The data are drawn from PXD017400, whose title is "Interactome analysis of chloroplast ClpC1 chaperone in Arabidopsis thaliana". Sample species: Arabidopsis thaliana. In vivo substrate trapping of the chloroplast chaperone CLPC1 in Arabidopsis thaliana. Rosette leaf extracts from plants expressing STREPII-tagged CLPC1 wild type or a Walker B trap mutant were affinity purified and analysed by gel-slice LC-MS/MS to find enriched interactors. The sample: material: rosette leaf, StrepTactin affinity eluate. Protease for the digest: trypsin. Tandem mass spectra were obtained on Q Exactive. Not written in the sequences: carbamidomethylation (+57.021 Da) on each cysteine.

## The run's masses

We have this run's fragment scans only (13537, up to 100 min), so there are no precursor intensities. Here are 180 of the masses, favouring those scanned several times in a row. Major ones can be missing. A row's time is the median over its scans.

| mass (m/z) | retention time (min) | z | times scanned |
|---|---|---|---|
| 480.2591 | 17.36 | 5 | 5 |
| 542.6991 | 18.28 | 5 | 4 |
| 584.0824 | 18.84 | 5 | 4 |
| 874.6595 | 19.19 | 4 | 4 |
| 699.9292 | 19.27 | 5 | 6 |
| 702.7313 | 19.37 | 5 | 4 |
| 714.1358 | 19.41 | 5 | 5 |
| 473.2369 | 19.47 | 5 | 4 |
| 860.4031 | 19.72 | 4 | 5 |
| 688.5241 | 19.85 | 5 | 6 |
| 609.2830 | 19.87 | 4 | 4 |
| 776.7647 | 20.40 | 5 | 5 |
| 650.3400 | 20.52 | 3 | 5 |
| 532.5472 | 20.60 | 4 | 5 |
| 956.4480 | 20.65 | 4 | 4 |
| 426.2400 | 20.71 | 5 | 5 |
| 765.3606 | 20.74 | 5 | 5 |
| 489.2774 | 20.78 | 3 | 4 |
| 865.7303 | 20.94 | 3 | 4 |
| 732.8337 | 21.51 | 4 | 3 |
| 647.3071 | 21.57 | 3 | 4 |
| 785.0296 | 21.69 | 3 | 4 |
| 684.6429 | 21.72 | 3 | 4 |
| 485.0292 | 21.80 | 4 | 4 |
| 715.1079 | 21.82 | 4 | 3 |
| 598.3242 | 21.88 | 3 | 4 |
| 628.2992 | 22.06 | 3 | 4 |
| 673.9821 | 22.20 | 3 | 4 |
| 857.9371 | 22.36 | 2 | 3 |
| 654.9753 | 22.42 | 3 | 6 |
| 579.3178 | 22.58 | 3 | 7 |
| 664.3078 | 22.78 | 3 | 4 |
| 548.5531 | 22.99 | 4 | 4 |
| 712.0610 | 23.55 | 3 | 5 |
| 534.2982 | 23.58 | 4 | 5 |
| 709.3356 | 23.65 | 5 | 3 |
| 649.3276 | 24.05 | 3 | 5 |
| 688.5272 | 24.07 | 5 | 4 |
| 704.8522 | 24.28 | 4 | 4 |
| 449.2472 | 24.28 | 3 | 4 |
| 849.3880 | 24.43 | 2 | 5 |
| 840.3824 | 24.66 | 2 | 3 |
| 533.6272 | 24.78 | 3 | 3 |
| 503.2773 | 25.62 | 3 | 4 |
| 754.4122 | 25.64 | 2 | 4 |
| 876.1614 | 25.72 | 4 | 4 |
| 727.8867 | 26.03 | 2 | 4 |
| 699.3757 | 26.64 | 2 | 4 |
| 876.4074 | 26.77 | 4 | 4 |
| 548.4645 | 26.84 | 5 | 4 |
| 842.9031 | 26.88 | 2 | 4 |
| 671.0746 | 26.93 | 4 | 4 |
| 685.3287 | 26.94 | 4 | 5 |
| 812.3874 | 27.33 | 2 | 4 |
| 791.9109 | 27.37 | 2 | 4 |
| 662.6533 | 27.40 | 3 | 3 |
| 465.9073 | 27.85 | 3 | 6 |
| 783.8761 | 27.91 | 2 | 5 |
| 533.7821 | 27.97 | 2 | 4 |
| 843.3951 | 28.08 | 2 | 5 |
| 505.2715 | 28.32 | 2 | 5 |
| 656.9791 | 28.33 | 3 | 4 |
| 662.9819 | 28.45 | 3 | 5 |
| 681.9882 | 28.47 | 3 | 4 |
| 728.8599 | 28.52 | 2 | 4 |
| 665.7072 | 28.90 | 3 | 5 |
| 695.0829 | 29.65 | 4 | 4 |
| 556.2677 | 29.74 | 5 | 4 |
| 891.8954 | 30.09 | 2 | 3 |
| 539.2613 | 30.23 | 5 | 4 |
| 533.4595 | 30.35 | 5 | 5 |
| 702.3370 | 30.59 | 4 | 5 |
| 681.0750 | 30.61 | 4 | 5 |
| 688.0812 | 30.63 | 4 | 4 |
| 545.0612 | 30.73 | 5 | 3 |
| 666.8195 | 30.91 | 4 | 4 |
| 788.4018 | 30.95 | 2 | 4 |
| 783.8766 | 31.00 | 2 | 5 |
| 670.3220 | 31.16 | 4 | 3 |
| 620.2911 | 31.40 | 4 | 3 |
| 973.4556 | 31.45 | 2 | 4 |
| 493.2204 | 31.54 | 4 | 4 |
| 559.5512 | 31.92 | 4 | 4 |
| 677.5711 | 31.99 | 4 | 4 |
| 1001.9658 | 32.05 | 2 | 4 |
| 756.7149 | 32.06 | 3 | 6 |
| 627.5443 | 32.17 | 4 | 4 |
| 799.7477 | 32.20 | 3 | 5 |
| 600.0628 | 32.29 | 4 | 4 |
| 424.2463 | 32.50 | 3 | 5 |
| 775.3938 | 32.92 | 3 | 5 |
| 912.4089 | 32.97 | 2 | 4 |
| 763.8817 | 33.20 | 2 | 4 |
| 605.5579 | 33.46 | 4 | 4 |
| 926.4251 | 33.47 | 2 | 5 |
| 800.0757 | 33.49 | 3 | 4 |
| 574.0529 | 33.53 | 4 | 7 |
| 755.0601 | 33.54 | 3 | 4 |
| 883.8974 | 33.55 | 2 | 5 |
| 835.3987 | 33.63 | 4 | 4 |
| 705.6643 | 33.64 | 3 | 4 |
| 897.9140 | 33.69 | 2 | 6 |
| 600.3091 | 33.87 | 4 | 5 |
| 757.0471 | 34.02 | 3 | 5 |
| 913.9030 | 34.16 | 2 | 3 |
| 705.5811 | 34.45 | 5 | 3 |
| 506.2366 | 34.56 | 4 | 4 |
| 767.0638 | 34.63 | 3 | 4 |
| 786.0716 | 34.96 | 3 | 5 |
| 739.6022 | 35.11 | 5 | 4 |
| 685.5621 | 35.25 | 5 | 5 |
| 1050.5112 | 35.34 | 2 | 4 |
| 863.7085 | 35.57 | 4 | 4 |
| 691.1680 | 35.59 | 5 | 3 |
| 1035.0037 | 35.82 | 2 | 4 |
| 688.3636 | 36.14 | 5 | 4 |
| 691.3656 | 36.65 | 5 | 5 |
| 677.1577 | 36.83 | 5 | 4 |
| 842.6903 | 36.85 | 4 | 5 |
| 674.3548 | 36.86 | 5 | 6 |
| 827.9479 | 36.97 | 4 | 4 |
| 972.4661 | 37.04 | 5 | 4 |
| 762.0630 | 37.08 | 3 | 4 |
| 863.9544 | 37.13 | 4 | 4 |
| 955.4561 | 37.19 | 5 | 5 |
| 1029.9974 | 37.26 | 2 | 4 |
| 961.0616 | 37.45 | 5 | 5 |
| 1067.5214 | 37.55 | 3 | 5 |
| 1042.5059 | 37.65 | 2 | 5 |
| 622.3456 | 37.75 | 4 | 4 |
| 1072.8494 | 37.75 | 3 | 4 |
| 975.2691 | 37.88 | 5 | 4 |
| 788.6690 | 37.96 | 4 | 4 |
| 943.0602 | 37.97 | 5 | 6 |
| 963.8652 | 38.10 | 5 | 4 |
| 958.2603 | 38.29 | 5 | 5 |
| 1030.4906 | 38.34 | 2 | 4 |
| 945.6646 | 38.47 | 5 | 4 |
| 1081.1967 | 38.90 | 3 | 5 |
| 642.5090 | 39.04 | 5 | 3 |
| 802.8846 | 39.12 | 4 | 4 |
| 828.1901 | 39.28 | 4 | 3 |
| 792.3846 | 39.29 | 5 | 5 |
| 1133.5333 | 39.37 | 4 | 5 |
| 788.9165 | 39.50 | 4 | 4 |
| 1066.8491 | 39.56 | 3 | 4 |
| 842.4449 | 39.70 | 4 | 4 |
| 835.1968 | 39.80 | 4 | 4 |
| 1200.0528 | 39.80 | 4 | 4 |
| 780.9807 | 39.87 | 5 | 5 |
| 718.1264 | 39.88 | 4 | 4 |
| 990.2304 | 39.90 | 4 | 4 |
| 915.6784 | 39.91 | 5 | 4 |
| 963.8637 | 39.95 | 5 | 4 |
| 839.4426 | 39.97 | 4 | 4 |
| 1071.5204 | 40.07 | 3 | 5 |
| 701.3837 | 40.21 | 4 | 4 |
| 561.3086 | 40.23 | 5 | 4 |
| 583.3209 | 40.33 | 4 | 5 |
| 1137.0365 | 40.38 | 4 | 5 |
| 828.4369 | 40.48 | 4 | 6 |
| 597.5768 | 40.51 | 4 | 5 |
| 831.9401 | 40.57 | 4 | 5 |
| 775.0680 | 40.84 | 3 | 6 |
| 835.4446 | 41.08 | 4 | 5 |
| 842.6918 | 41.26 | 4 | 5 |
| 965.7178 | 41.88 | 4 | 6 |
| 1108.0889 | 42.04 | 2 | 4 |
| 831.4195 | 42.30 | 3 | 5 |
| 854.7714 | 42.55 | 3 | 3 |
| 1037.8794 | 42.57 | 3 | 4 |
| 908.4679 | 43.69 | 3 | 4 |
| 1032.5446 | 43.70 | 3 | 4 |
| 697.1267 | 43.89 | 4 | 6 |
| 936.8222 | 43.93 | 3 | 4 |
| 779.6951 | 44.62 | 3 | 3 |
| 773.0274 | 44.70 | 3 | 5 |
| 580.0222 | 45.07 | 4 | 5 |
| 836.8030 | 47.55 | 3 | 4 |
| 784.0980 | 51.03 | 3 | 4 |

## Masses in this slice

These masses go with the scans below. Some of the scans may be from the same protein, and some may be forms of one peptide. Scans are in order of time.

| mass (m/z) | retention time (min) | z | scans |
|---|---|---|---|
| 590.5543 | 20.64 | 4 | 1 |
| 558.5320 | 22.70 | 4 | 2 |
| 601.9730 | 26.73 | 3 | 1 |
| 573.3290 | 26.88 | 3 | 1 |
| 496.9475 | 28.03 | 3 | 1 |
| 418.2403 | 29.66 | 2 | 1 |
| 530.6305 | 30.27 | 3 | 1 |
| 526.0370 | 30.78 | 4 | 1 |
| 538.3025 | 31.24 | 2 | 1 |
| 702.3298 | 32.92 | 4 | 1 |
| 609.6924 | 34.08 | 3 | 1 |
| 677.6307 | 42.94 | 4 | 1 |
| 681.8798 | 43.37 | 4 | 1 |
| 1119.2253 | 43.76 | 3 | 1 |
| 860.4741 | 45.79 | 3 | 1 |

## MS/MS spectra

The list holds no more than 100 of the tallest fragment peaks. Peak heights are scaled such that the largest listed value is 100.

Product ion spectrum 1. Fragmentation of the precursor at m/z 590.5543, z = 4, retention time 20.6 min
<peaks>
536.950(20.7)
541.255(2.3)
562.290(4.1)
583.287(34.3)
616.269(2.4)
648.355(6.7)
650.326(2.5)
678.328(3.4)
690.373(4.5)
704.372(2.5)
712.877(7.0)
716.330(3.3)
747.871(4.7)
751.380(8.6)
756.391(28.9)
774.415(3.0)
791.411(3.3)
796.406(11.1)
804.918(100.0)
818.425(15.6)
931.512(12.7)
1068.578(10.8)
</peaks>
Fragment ions: [(690.373, "y5"), (818.425, "y6 +Q"), (931.512, "y7 +I"), (1068.578, "y8 +H"), (648.355, "y10 2+ +NL"), (712.877, "y11 2+ +E"), (756.391, "y12 2+ +S"), (804.918, "y13 2+ +P"), (536.950, "y13 3+"), (583.287, "b5"), (751.380, "b7 +PA"), (704.372, "y11-NH3 2+"), (747.871, "y12-NH3 2+"), (796.406, "y13-NH3 2+"), (678.328, "internal-PSENLH")]
Proposed peptides:
- KNQPDPAPSENLHIQKWNSR [90%]
Source protein: hypothetical protein (AXX17_At1g17890, A0A178W6J0)

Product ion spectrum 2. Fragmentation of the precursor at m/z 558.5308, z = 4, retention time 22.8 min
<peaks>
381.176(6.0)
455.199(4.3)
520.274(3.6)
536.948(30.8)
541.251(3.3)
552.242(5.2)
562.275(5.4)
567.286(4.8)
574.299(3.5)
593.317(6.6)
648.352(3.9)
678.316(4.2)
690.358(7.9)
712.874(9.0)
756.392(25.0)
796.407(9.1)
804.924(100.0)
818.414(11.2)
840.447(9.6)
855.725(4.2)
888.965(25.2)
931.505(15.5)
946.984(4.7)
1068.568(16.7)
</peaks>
Relative to scan 1, this peptide measures about 128.09 Da lighter. The peaks in common include that scan's y6, y7, y8, y10 2+, y11 2+, y12 2+, y13 2+ and y13 3+.
Fragment ions: [(562.275, "y4"), (690.358, "y5 +K"), (818.414, "y6 +Q"), (931.505, "y7 +I"), (1068.568, "y8 +H"), (648.352, "y10 2+ +NL"), (712.874, "y11 2+ +E"), (756.392, "y12 2+ +S"), (804.924, "y13 2+ +P"), (536.948, "y13 3+"), (840.447, "y14 2+ +A"), (888.965, "y15 2+ +P"), (552.242, "b5"), (796.407, "y13-NH3 2+"), (381.176, "internal-PDPA")]
Proposed peptides:
- NQPDPAPSENLHIQKWNSR [99%]
Source protein: hypothetical protein (AXX17_At1g17890, A0A178W6J0)

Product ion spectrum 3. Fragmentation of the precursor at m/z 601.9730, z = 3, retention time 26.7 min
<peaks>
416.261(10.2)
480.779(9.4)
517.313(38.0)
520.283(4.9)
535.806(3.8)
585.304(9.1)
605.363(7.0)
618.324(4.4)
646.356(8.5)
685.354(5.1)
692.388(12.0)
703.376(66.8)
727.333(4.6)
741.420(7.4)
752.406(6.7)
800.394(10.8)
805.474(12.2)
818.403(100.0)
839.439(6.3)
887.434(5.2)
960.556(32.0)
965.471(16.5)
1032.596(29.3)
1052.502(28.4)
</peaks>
Fragment ions: [(416.261, "y3 +LQR"), (517.313, "y4 +T"), (646.356, "y5 +E"), (703.376, "y6 +G"), (818.403, "y7 +D"), (965.471, "y8 +F"), (1052.502, "y9 +S"), (605.363, "b5"), (752.406, "b6 +M(ox)"), (839.439, "b7 +S"), (685.354, "y6-H2O"), (800.394, "y7-H2O")]
Proposed peptides:
- LKTYVM(ox)SFDGETLQR [99%]
Source protein: Alanine-tRNA ligase, putative (DUF760) (At1g48450, Q9LP80)

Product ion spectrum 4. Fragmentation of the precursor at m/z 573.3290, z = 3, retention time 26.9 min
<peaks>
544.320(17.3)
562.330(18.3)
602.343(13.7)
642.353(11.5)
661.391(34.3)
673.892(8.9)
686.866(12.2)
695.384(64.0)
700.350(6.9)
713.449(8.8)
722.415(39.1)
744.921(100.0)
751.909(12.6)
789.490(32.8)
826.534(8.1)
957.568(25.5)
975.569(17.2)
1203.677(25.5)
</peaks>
Fragment ions: [(562.330, "y5"), (661.391, "y6 +V"), (789.490, "y7 +K"), (975.569, "y8 +W"), (1203.677, "y10 +DL"), (602.343, "y10 2+"), (695.384, "y11 2+ +W"), (744.921, "y12 2+ +V"), (544.320, "y5-H2O"), (957.568, "y8-H2O"), (686.866, "y11-NH3 2+")]
Proposed peptides:
- TKVWDLWKVEGTKK [99%]
Source protein: ATP-dependent Clp protease proteolytic subunit 3, chloroplastic (CLPP3, Q9SXJ6)

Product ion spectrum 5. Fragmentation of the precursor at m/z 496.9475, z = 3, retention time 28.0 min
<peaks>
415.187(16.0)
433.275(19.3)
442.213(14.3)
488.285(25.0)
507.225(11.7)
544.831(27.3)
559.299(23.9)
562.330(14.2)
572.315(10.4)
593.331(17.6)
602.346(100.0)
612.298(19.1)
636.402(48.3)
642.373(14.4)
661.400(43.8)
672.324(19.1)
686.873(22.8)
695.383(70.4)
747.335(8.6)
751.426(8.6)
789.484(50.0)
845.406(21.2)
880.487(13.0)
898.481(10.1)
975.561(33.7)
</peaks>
Compared with scan 4, this peptide measures about 229.14 Da lighter. Shared peaks include scan 4's y5, y6, y7, y8, y10 2+ and y11 2+.
Fragment ions: [(433.275, "y4"), (562.330, "y5 +E"), (661.400, "y6 +V"), (789.484, "y7 +K"), (975.561, "y8 +W"), (488.285, "y8 2+"), (544.831, "y9 2+ +L"), (602.346, "y10 2+ +D"), (695.383, "y11 2+ +W"), (593.331, "y10-H2O 2+"), (686.873, "y11-NH3 2+")]
Proposed peptides:
- VWDLWKVEGTKK [99%]
Source protein: ATP-dependent Clp protease proteolytic subunit 3, chloroplastic (CLPP3, Q9SXJ6)

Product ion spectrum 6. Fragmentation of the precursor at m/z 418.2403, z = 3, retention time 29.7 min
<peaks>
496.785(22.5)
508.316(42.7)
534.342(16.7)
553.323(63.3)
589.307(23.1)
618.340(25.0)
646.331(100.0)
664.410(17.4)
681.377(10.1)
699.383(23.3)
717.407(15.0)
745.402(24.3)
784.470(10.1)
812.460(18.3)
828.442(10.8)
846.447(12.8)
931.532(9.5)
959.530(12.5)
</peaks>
Fragment ions: [(508.316, "y4"), (664.410, "y6 +GV"), (496.785, "y9 2+ +RGN(deam)"), (553.323, "y10 2+ +L"), (589.307, "b5"), (646.331, "b6 +G"), (745.402, "b7 +V"), (846.447, "b8 +T"), (959.530, "b9 +L"), (828.442, "b8-H2O"), (618.340, "a6"), (717.407, "a7")]
Proposed peptides:
- FLRGN(deam)GVTLFK [95%]
Source protein: ATP-dependent Clp protease ATP-binding subunit CLPT1, chloroplastic (CLPT1, Q93WL3)

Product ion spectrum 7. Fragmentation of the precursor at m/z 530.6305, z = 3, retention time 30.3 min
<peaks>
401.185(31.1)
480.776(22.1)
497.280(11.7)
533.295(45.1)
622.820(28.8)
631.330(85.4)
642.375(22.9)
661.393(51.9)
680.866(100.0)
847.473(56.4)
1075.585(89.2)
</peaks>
Compared with scan 4, this peptide measures about 128.10 Da lighter. Moved by the same mass, divided by the ion's charge: that scan's y6 to 533.295 (y5 here), y7 to 661.393 (y6 here), y8 to 847.473 (y7 here), y10 to 1075.585 (y9 here), y11 2+ to 631.330 (y10 2+ here).
Fragment ions: [(533.295, "y5"), (661.393, "y6 +K"), (847.473, "y7 +W"), (480.776, "y8 2+ +L"), (1075.585, "y9 +D"), (631.330, "y10 2+ +W"), (680.866, "y11 2+ +V"), (622.820, "y10-NH3 2+"), (497.280, "b4-H2O"), (401.185, "internal-VWD")]
Proposed peptides:
- TKVWDLWKVEGTK [99%]
Source protein: ATP-dependent Clp protease proteolytic subunit 3, chloroplastic (CLPP3, Q9SXJ6)

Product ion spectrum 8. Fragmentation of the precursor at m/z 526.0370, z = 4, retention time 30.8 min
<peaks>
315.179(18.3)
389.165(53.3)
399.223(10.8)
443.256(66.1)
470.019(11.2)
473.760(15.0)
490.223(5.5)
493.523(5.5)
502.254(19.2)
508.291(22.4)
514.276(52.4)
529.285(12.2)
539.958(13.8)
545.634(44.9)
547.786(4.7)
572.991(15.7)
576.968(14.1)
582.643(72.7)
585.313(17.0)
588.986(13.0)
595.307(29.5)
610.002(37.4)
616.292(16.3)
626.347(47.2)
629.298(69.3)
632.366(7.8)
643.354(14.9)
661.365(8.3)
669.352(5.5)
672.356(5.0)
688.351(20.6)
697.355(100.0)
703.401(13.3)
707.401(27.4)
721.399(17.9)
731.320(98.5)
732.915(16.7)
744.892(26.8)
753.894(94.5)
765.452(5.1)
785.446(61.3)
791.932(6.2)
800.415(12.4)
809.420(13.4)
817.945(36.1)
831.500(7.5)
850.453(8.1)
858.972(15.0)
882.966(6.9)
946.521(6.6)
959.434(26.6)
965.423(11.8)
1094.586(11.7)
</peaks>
Fragment ions: [(632.366, "y5"), (703.401, "y6 +A"), (831.500, "y7 +K"), (946.521, "y8 +D"), (473.760, "y8 2+"), (595.307, "y10 2+ +NE"), (697.355, "y12 2+ +GF"), (753.894, "y13 2+ +L"), (817.945, "y14 2+ +K"), (545.634, "y14 3+"), (626.347, "y16 3+ +LE"), (765.452, "b7"), (529.285, "y9-H2O 2+"), (688.351, "y12-H2O 2+"), (744.892, "y13-H2O 2+"), (809.420, "y14-NH3 2+")]
Proposed peptides:
- (pyro)-QILEKLGFNEDKAKEVEK [99%]
Source protein: ATP-dependent Clp protease ATP-binding subunit CLPT1, chloroplastic (CLPT1, Q93WL3)

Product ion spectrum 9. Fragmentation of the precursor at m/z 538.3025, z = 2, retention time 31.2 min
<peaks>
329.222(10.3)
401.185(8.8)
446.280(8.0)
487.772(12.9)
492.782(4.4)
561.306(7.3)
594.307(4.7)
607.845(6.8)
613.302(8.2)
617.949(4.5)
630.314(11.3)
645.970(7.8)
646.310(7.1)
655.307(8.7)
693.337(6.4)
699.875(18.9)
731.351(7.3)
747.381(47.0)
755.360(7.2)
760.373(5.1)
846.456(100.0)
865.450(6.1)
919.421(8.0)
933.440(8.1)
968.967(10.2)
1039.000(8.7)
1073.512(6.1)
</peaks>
Fragment ions: [(446.280, "y3 +LWK"), (561.306, "y4 +D"), (747.381, "y5 +W"), (846.456, "y6 +V"), (487.772, "y7 2+ +K"), (329.222, "b3 +TKV"), (630.314, "b5 +WD"), (613.302, "b5-NH3"), (401.185, "internal-VWD")]
Proposed peptides:
- TKVWDLWK [99%]
Source protein: ATP-dependent Clp protease proteolytic subunit 3, chloroplastic (CLPP3, Q9SXJ6)

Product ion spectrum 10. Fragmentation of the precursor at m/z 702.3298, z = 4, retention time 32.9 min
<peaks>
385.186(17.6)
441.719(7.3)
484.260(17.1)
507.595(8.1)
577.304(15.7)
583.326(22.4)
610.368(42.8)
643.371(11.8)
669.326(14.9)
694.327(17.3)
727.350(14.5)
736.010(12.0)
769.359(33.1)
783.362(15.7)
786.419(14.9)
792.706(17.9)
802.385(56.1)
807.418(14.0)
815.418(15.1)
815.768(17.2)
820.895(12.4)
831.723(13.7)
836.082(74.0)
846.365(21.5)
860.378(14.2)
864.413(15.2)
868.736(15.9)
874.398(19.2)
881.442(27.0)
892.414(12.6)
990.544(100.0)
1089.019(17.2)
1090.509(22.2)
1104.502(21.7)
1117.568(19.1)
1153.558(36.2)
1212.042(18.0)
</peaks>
Fragment ions: nothing assigned
Proposed peptides: not identified

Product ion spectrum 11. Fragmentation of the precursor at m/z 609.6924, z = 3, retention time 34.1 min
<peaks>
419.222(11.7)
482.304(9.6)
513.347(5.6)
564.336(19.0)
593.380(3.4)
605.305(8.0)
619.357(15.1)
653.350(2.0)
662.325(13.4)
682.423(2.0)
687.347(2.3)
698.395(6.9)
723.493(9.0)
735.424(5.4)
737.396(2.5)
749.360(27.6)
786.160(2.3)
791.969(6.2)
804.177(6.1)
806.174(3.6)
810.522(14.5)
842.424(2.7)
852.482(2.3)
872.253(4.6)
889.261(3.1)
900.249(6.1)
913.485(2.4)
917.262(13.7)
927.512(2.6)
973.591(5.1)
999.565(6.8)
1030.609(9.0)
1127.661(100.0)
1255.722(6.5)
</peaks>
Fragment ions: [(513.347, "y4"), (723.493, "y6 +IP"), (810.522, "y7 +S"), (973.591, "y8 +Y"), (1030.609, "y9 +G"), (1127.661, "y10 +P"), (564.336, "y10 2+"), (1255.722, "y11 +Q"), (735.424, "y13 2+ +TL"), (791.969, "y14 2+ +I"), (593.380, "y5-NH3"), (619.357, "y11-H2O 2+")]
Proposed peptides:
- MIITLQPGYSIPPLRK [99%]
Source protein: Large ribosomal subunit protein uL23cz/uL23cy (rpl23-A, P61845)

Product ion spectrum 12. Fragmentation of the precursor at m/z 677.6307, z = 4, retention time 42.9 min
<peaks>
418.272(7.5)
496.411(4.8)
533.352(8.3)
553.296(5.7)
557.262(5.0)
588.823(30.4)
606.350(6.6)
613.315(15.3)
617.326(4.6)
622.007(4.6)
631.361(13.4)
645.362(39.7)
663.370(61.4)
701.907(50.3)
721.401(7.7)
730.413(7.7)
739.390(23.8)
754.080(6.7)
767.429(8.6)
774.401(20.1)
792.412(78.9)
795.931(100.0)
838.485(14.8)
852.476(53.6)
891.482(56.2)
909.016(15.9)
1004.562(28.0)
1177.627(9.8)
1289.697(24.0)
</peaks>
Fragment ions: [(418.272, "y4"), (606.350, "y6 +TS"), (663.370, "y7 +G"), (792.412, "y8 +E"), (891.482, "y9 +V"), (1004.562, "y10 +L"), (533.352, "b4"), (553.296, "b10 2+"), (588.823, "b11 2+ +A"), (1289.697, "b12 +I"), (645.362, "b12 2+"), (701.907, "b13 2+ +L"), (767.429, "b14 2+ +M"), (795.931, "b15 2+ +G"), (852.476, "b16 2+ +I"), (909.016, "b17 2+ +L"), (774.401, "y8-H2O")]
Proposed peptides:
- KLKYPSTGTEAILMGILVEGTSTVAK [99%]
Source protein: ATP-dependent Clp protease ATP-binding subunit CLPT1, chloroplastic (CLPT1, Q93WL3)

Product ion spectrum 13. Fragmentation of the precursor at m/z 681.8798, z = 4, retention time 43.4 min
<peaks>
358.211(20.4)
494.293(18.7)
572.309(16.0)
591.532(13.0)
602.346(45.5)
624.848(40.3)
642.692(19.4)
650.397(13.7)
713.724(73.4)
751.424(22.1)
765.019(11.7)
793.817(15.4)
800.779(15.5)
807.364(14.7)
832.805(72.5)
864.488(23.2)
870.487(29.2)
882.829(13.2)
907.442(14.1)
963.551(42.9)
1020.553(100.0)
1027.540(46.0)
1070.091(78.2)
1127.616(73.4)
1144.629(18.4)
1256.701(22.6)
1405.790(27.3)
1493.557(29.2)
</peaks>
Fragment ions: [(494.293, "y4"), (864.488, "y7 +EQL"), (1027.540, "y8 +Y"), (1256.701, "y10 +KT"), (870.487, "y15 2+"), (1020.553, "y18 2+ +DGK"), (1070.091, "y19 2+ +V"), (713.724, "y19 3+"), (751.424, "y20 3+ +I"), (832.805, "y22 3+ +PF"), (624.848, "y22 4+"), (358.211, "internal-PFI"), (572.309, "internal-PFIVD")]
Proposed peptides:
- EVPFIVDGKEAGLLKTYEQLSFLK [90%]
Source protein: Serine carboxypeptidase-like 49 (SCPL49, P32826)

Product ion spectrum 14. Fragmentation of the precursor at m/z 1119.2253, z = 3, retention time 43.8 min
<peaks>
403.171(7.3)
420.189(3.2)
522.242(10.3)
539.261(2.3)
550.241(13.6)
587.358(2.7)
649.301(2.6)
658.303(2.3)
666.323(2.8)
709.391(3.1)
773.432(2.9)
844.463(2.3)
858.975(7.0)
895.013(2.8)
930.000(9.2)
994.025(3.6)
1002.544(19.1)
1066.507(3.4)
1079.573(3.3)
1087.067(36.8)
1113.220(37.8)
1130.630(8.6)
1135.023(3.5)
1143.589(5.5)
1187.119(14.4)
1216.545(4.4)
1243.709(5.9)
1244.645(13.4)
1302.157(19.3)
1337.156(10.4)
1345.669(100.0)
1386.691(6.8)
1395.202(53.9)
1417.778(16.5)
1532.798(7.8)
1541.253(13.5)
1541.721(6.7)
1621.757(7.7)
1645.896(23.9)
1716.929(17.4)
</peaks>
Fragment ions: [(587.358, "y6"), (773.432, "y7 +W"), (844.463, "y8 +A"), (1002.544, "y10 +GT"), (1130.630, "y11 +K"), (1243.709, "y12 +L"), (1417.778, "y14 +SS"), (709.391, "y14 2+"), (1532.798, "y15 +D"), (1645.896, "y16 +L"), (1716.929, "y17 +A"), (858.975, "y17 2+"), (930.000, "y19 2+ +AA"), (994.025, "y20 2+ +Q"), (1087.067, "y22 2+ +GE"), (1143.589, "y23 2+ +I"), (1187.119, "y24 2+ +S"), (1244.645, "y25 2+ +D"), (1302.157, "y26 2+ +D"), (1345.669, "y27 2+ +S"), (1395.202, "y28 2+ +V"), (420.189, "b4"), (666.323, "b6 +FV"), (1337.156, "y27-NH3 2+"), (1386.691, "y28-NH3 2+"), (649.301, "b6-NH3"), (1113.220, "precursor-H2O 3+")]
Proposed peptides:
- QFSGFVSDDSIGEQAAALDSSLKGTAWANAIAK [99%]
Source protein: hypothetical protein (AXX17_At1g17890, A0A178W6J0)

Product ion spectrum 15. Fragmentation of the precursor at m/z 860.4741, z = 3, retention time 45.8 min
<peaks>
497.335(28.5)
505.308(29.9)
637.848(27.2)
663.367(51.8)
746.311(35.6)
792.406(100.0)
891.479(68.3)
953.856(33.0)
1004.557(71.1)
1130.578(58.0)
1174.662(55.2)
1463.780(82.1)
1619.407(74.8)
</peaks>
Compared with scan 12, this peptide measures about 128.09 Da lighter. Recurring here: scan 12's y7, y8, y9 and y10. Moved by the same mass, divided by the ion's charge: scan 12's b13 2+ to 637.848 (b12 2+ here).
Fragment ions: [(663.367, "y7"), (792.406, "y8 +E"), (891.479, "y9 +V"), (1004.557, "y10 +L"), (1174.662, "y12 +GI"), (637.848, "b12 2+")]
Proposed peptides:
- LKYPSTGTEAILMGILVEGTSTVAK [90%]
Source protein: ATP-dependent Clp protease ATP-binding subunit CLPT1, chloroplastic (CLPT1, Q93WL3)

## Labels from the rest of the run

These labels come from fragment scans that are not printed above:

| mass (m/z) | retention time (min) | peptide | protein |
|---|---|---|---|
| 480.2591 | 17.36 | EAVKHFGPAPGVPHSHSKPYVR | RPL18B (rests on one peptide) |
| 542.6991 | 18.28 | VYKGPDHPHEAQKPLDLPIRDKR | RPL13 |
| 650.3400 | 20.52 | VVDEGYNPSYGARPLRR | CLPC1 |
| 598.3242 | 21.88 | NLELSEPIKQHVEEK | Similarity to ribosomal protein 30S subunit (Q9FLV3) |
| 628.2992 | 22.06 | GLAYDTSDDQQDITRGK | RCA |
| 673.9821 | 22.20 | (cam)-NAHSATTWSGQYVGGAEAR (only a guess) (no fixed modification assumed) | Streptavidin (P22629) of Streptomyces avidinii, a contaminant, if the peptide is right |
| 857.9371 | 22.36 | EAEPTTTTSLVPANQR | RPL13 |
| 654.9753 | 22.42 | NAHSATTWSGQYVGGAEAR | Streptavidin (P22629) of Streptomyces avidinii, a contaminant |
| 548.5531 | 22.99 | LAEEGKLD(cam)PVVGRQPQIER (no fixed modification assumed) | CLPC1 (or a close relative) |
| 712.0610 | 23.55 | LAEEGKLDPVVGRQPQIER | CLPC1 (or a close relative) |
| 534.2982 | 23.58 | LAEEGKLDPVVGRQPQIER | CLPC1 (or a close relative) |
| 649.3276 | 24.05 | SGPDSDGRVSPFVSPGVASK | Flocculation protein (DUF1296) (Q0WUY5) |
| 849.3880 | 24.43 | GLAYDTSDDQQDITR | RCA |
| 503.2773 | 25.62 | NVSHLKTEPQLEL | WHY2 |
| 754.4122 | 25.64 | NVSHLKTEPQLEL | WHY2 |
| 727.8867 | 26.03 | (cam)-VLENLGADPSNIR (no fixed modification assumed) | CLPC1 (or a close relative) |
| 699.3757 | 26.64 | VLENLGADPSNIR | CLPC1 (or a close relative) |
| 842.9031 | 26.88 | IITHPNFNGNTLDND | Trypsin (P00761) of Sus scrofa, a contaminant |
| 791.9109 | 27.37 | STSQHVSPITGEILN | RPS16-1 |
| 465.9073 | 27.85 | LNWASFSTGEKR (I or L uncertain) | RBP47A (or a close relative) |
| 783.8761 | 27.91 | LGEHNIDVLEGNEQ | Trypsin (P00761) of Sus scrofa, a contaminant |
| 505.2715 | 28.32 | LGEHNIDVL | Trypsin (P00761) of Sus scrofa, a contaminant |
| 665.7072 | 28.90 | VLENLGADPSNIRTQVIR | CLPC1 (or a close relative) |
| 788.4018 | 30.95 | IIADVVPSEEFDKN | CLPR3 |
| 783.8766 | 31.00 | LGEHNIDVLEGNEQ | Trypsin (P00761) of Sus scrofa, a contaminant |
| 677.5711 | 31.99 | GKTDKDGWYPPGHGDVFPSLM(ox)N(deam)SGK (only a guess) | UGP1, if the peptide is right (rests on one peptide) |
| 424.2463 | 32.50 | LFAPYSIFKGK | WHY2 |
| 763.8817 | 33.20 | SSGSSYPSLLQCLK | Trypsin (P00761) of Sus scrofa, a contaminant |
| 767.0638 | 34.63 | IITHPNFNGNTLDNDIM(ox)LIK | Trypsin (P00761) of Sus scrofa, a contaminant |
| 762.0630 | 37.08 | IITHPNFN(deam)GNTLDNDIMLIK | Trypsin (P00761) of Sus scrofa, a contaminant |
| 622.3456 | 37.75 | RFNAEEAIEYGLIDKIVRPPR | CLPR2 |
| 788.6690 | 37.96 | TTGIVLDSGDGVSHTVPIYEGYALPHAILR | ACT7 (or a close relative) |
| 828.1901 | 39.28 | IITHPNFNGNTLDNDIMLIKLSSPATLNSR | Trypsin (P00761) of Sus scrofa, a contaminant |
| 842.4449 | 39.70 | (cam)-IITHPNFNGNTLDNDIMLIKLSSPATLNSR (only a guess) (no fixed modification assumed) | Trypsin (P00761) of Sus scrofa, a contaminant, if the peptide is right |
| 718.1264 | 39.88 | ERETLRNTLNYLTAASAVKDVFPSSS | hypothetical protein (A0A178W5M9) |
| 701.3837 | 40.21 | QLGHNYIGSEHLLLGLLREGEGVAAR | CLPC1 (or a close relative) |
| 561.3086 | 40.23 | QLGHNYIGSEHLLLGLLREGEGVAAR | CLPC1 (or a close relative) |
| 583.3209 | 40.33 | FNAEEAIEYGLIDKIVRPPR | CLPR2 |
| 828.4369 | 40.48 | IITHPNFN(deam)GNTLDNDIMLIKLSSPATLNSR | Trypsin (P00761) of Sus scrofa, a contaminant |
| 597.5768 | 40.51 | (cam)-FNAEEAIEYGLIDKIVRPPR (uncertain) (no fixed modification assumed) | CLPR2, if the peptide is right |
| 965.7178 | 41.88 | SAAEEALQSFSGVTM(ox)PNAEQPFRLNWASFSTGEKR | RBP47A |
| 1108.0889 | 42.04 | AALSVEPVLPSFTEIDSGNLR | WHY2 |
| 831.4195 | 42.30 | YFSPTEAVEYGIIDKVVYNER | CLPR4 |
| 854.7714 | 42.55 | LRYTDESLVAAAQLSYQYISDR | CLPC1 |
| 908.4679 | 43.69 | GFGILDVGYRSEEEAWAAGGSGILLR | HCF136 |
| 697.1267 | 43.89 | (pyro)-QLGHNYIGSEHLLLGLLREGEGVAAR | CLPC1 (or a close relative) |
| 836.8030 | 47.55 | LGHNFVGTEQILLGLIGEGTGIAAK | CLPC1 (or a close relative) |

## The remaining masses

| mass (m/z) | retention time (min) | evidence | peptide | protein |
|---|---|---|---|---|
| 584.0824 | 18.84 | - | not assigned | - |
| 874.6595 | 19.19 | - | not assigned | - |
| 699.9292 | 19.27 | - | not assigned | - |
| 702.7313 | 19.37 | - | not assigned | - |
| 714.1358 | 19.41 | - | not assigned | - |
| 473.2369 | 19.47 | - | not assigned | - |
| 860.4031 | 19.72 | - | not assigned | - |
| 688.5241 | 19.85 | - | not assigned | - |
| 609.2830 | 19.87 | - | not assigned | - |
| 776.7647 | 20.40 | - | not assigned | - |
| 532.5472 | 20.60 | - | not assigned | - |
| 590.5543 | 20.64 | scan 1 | KNQPDPAPSENLHIQKWNSR | hypothetical protein (A0A178W6J0) |
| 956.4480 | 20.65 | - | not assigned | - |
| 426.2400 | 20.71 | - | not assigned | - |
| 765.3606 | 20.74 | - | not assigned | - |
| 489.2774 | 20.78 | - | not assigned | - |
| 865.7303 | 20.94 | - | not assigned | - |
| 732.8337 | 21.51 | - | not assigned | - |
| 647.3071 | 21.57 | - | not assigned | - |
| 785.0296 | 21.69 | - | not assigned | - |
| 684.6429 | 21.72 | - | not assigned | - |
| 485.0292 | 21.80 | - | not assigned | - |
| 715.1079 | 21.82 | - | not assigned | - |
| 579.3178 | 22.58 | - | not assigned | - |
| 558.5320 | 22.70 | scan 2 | NQPDPAPSENLHIQKWNSR | hypothetical protein (A0A178W6J0) |
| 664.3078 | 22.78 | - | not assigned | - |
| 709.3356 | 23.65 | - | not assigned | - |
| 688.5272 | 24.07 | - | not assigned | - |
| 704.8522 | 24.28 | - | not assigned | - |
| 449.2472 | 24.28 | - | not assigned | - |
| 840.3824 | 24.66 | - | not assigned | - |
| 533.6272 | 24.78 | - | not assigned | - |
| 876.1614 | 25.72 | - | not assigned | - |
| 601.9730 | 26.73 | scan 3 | LKTYVM(ox)SFDGETLQR | Alanine-tRNA ligase, putative (DUF760) (Q9LP80) |
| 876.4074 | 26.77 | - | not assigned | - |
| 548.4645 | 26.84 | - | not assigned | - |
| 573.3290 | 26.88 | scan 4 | TKVWDLWKVEGTKK | CLPP3 |
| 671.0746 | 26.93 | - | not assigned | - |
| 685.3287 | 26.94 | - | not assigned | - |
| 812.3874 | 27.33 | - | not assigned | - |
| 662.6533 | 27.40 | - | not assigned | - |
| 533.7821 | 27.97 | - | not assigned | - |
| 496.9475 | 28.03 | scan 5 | VWDLWKVEGTKK | CLPP3 |
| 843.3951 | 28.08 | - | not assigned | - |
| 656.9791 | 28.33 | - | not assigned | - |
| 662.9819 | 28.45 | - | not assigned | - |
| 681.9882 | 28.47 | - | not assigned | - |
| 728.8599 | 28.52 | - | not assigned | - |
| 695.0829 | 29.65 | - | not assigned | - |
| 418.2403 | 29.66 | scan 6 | FLRGN(deam)GVTLFK | CLPT1 |
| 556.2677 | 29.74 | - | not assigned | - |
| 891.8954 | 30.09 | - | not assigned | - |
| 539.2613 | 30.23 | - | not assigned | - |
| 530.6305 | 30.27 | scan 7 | TKVWDLWKVEGTK | CLPP3 |
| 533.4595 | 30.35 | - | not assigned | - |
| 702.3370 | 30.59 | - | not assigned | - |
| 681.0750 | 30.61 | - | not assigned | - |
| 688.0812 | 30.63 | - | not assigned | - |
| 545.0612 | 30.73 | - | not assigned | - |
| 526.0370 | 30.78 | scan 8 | (pyro)-QILEKLGFNEDKAKEVEK | CLPT1 |
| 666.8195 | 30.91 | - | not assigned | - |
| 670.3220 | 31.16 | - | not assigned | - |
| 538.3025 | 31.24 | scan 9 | TKVWDLWK | CLPP3 |
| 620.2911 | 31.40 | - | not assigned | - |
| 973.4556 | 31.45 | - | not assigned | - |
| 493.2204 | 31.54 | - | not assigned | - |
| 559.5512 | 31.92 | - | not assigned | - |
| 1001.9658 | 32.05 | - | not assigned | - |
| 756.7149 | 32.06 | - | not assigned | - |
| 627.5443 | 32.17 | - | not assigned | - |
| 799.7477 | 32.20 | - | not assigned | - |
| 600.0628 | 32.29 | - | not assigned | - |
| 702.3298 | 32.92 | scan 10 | not assigned | - |
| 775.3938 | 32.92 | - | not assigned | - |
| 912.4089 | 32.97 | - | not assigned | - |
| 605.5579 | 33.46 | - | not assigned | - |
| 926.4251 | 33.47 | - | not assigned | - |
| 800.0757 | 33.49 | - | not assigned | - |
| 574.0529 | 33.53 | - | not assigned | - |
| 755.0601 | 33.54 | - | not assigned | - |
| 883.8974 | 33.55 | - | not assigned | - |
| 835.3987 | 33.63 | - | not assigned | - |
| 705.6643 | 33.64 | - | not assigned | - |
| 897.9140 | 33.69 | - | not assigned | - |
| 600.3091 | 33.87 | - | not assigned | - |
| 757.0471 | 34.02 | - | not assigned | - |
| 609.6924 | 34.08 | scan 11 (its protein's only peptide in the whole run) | MIITLQPGYSIPPLRK | rpl23-A (rests on one peptide) |
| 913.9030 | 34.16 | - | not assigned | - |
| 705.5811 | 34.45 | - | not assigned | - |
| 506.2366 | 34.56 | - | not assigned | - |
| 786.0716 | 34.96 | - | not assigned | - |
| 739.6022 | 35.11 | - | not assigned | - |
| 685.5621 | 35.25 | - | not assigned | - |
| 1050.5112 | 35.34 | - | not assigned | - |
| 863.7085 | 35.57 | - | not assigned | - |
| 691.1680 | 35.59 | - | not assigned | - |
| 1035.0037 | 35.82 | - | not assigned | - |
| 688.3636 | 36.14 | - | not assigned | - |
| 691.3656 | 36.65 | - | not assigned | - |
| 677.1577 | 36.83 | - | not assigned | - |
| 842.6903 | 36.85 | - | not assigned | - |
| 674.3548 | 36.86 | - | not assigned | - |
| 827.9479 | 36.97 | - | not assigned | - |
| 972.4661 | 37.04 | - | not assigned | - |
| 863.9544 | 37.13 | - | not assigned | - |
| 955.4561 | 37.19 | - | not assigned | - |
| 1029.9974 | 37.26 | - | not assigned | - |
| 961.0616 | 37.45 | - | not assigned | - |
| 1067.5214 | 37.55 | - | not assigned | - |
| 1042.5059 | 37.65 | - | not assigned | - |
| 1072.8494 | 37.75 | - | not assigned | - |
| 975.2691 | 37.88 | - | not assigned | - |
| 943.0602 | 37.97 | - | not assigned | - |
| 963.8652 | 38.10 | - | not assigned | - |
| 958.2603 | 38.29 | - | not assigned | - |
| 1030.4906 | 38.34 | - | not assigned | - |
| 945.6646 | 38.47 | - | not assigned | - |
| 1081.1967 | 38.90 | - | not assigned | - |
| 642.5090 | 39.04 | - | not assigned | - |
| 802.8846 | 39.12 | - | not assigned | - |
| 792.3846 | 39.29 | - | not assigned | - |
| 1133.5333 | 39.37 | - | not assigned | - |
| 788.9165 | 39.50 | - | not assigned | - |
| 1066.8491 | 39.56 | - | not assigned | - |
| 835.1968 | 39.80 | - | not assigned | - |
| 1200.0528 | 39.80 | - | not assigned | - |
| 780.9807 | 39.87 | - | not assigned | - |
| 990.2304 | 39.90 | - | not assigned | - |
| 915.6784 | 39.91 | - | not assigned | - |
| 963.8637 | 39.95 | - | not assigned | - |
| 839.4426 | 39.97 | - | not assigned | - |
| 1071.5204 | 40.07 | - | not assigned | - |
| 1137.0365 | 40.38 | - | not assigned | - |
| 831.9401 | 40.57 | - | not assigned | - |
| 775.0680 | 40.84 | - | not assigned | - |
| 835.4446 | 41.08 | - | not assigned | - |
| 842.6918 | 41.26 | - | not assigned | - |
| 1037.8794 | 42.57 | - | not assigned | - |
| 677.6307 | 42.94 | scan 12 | KLKYPSTGTEAILMGILVEGTSTVAK | CLPT1 |
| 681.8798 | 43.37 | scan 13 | EVPFIVDGKEAGLLKTYEQLSFLK | SCPL49 |
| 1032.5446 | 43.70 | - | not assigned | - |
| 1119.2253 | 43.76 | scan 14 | QFSGFVSDDSIGEQAAALDSSLKGTAWANAIAK | hypothetical protein (A0A178W6J0) |
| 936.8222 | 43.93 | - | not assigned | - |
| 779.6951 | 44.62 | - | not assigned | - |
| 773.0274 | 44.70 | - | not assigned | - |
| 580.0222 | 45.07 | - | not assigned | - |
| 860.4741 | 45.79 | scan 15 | LKYPSTGTEAILMGILVEGTSTVAK | CLPT1 |
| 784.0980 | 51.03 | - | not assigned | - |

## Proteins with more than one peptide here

- Scans 1, 2 and 14: 3 peptides of hypothetical protein (AXX17_At1g17890, A0A178W6J0). These scans cover residues 136-155 and 161-193 of its 232 residues.
- Scans 4, 5, 7 and 9: 4 peptides of ATP-dependent Clp protease proteolytic subunit 3, chloroplastic (CLPP3, Q9SXJ6). These scans cover residues 276-289 of its 309 residues.
- Scans 6, 8, 12 and 15: 4 peptides of ATP-dependent Clp protease ATP-binding subunit CLPT1, chloroplastic (CLPT1, Q93WL3). These scans cover residues 103-139 and 206-223 of its 238 residues.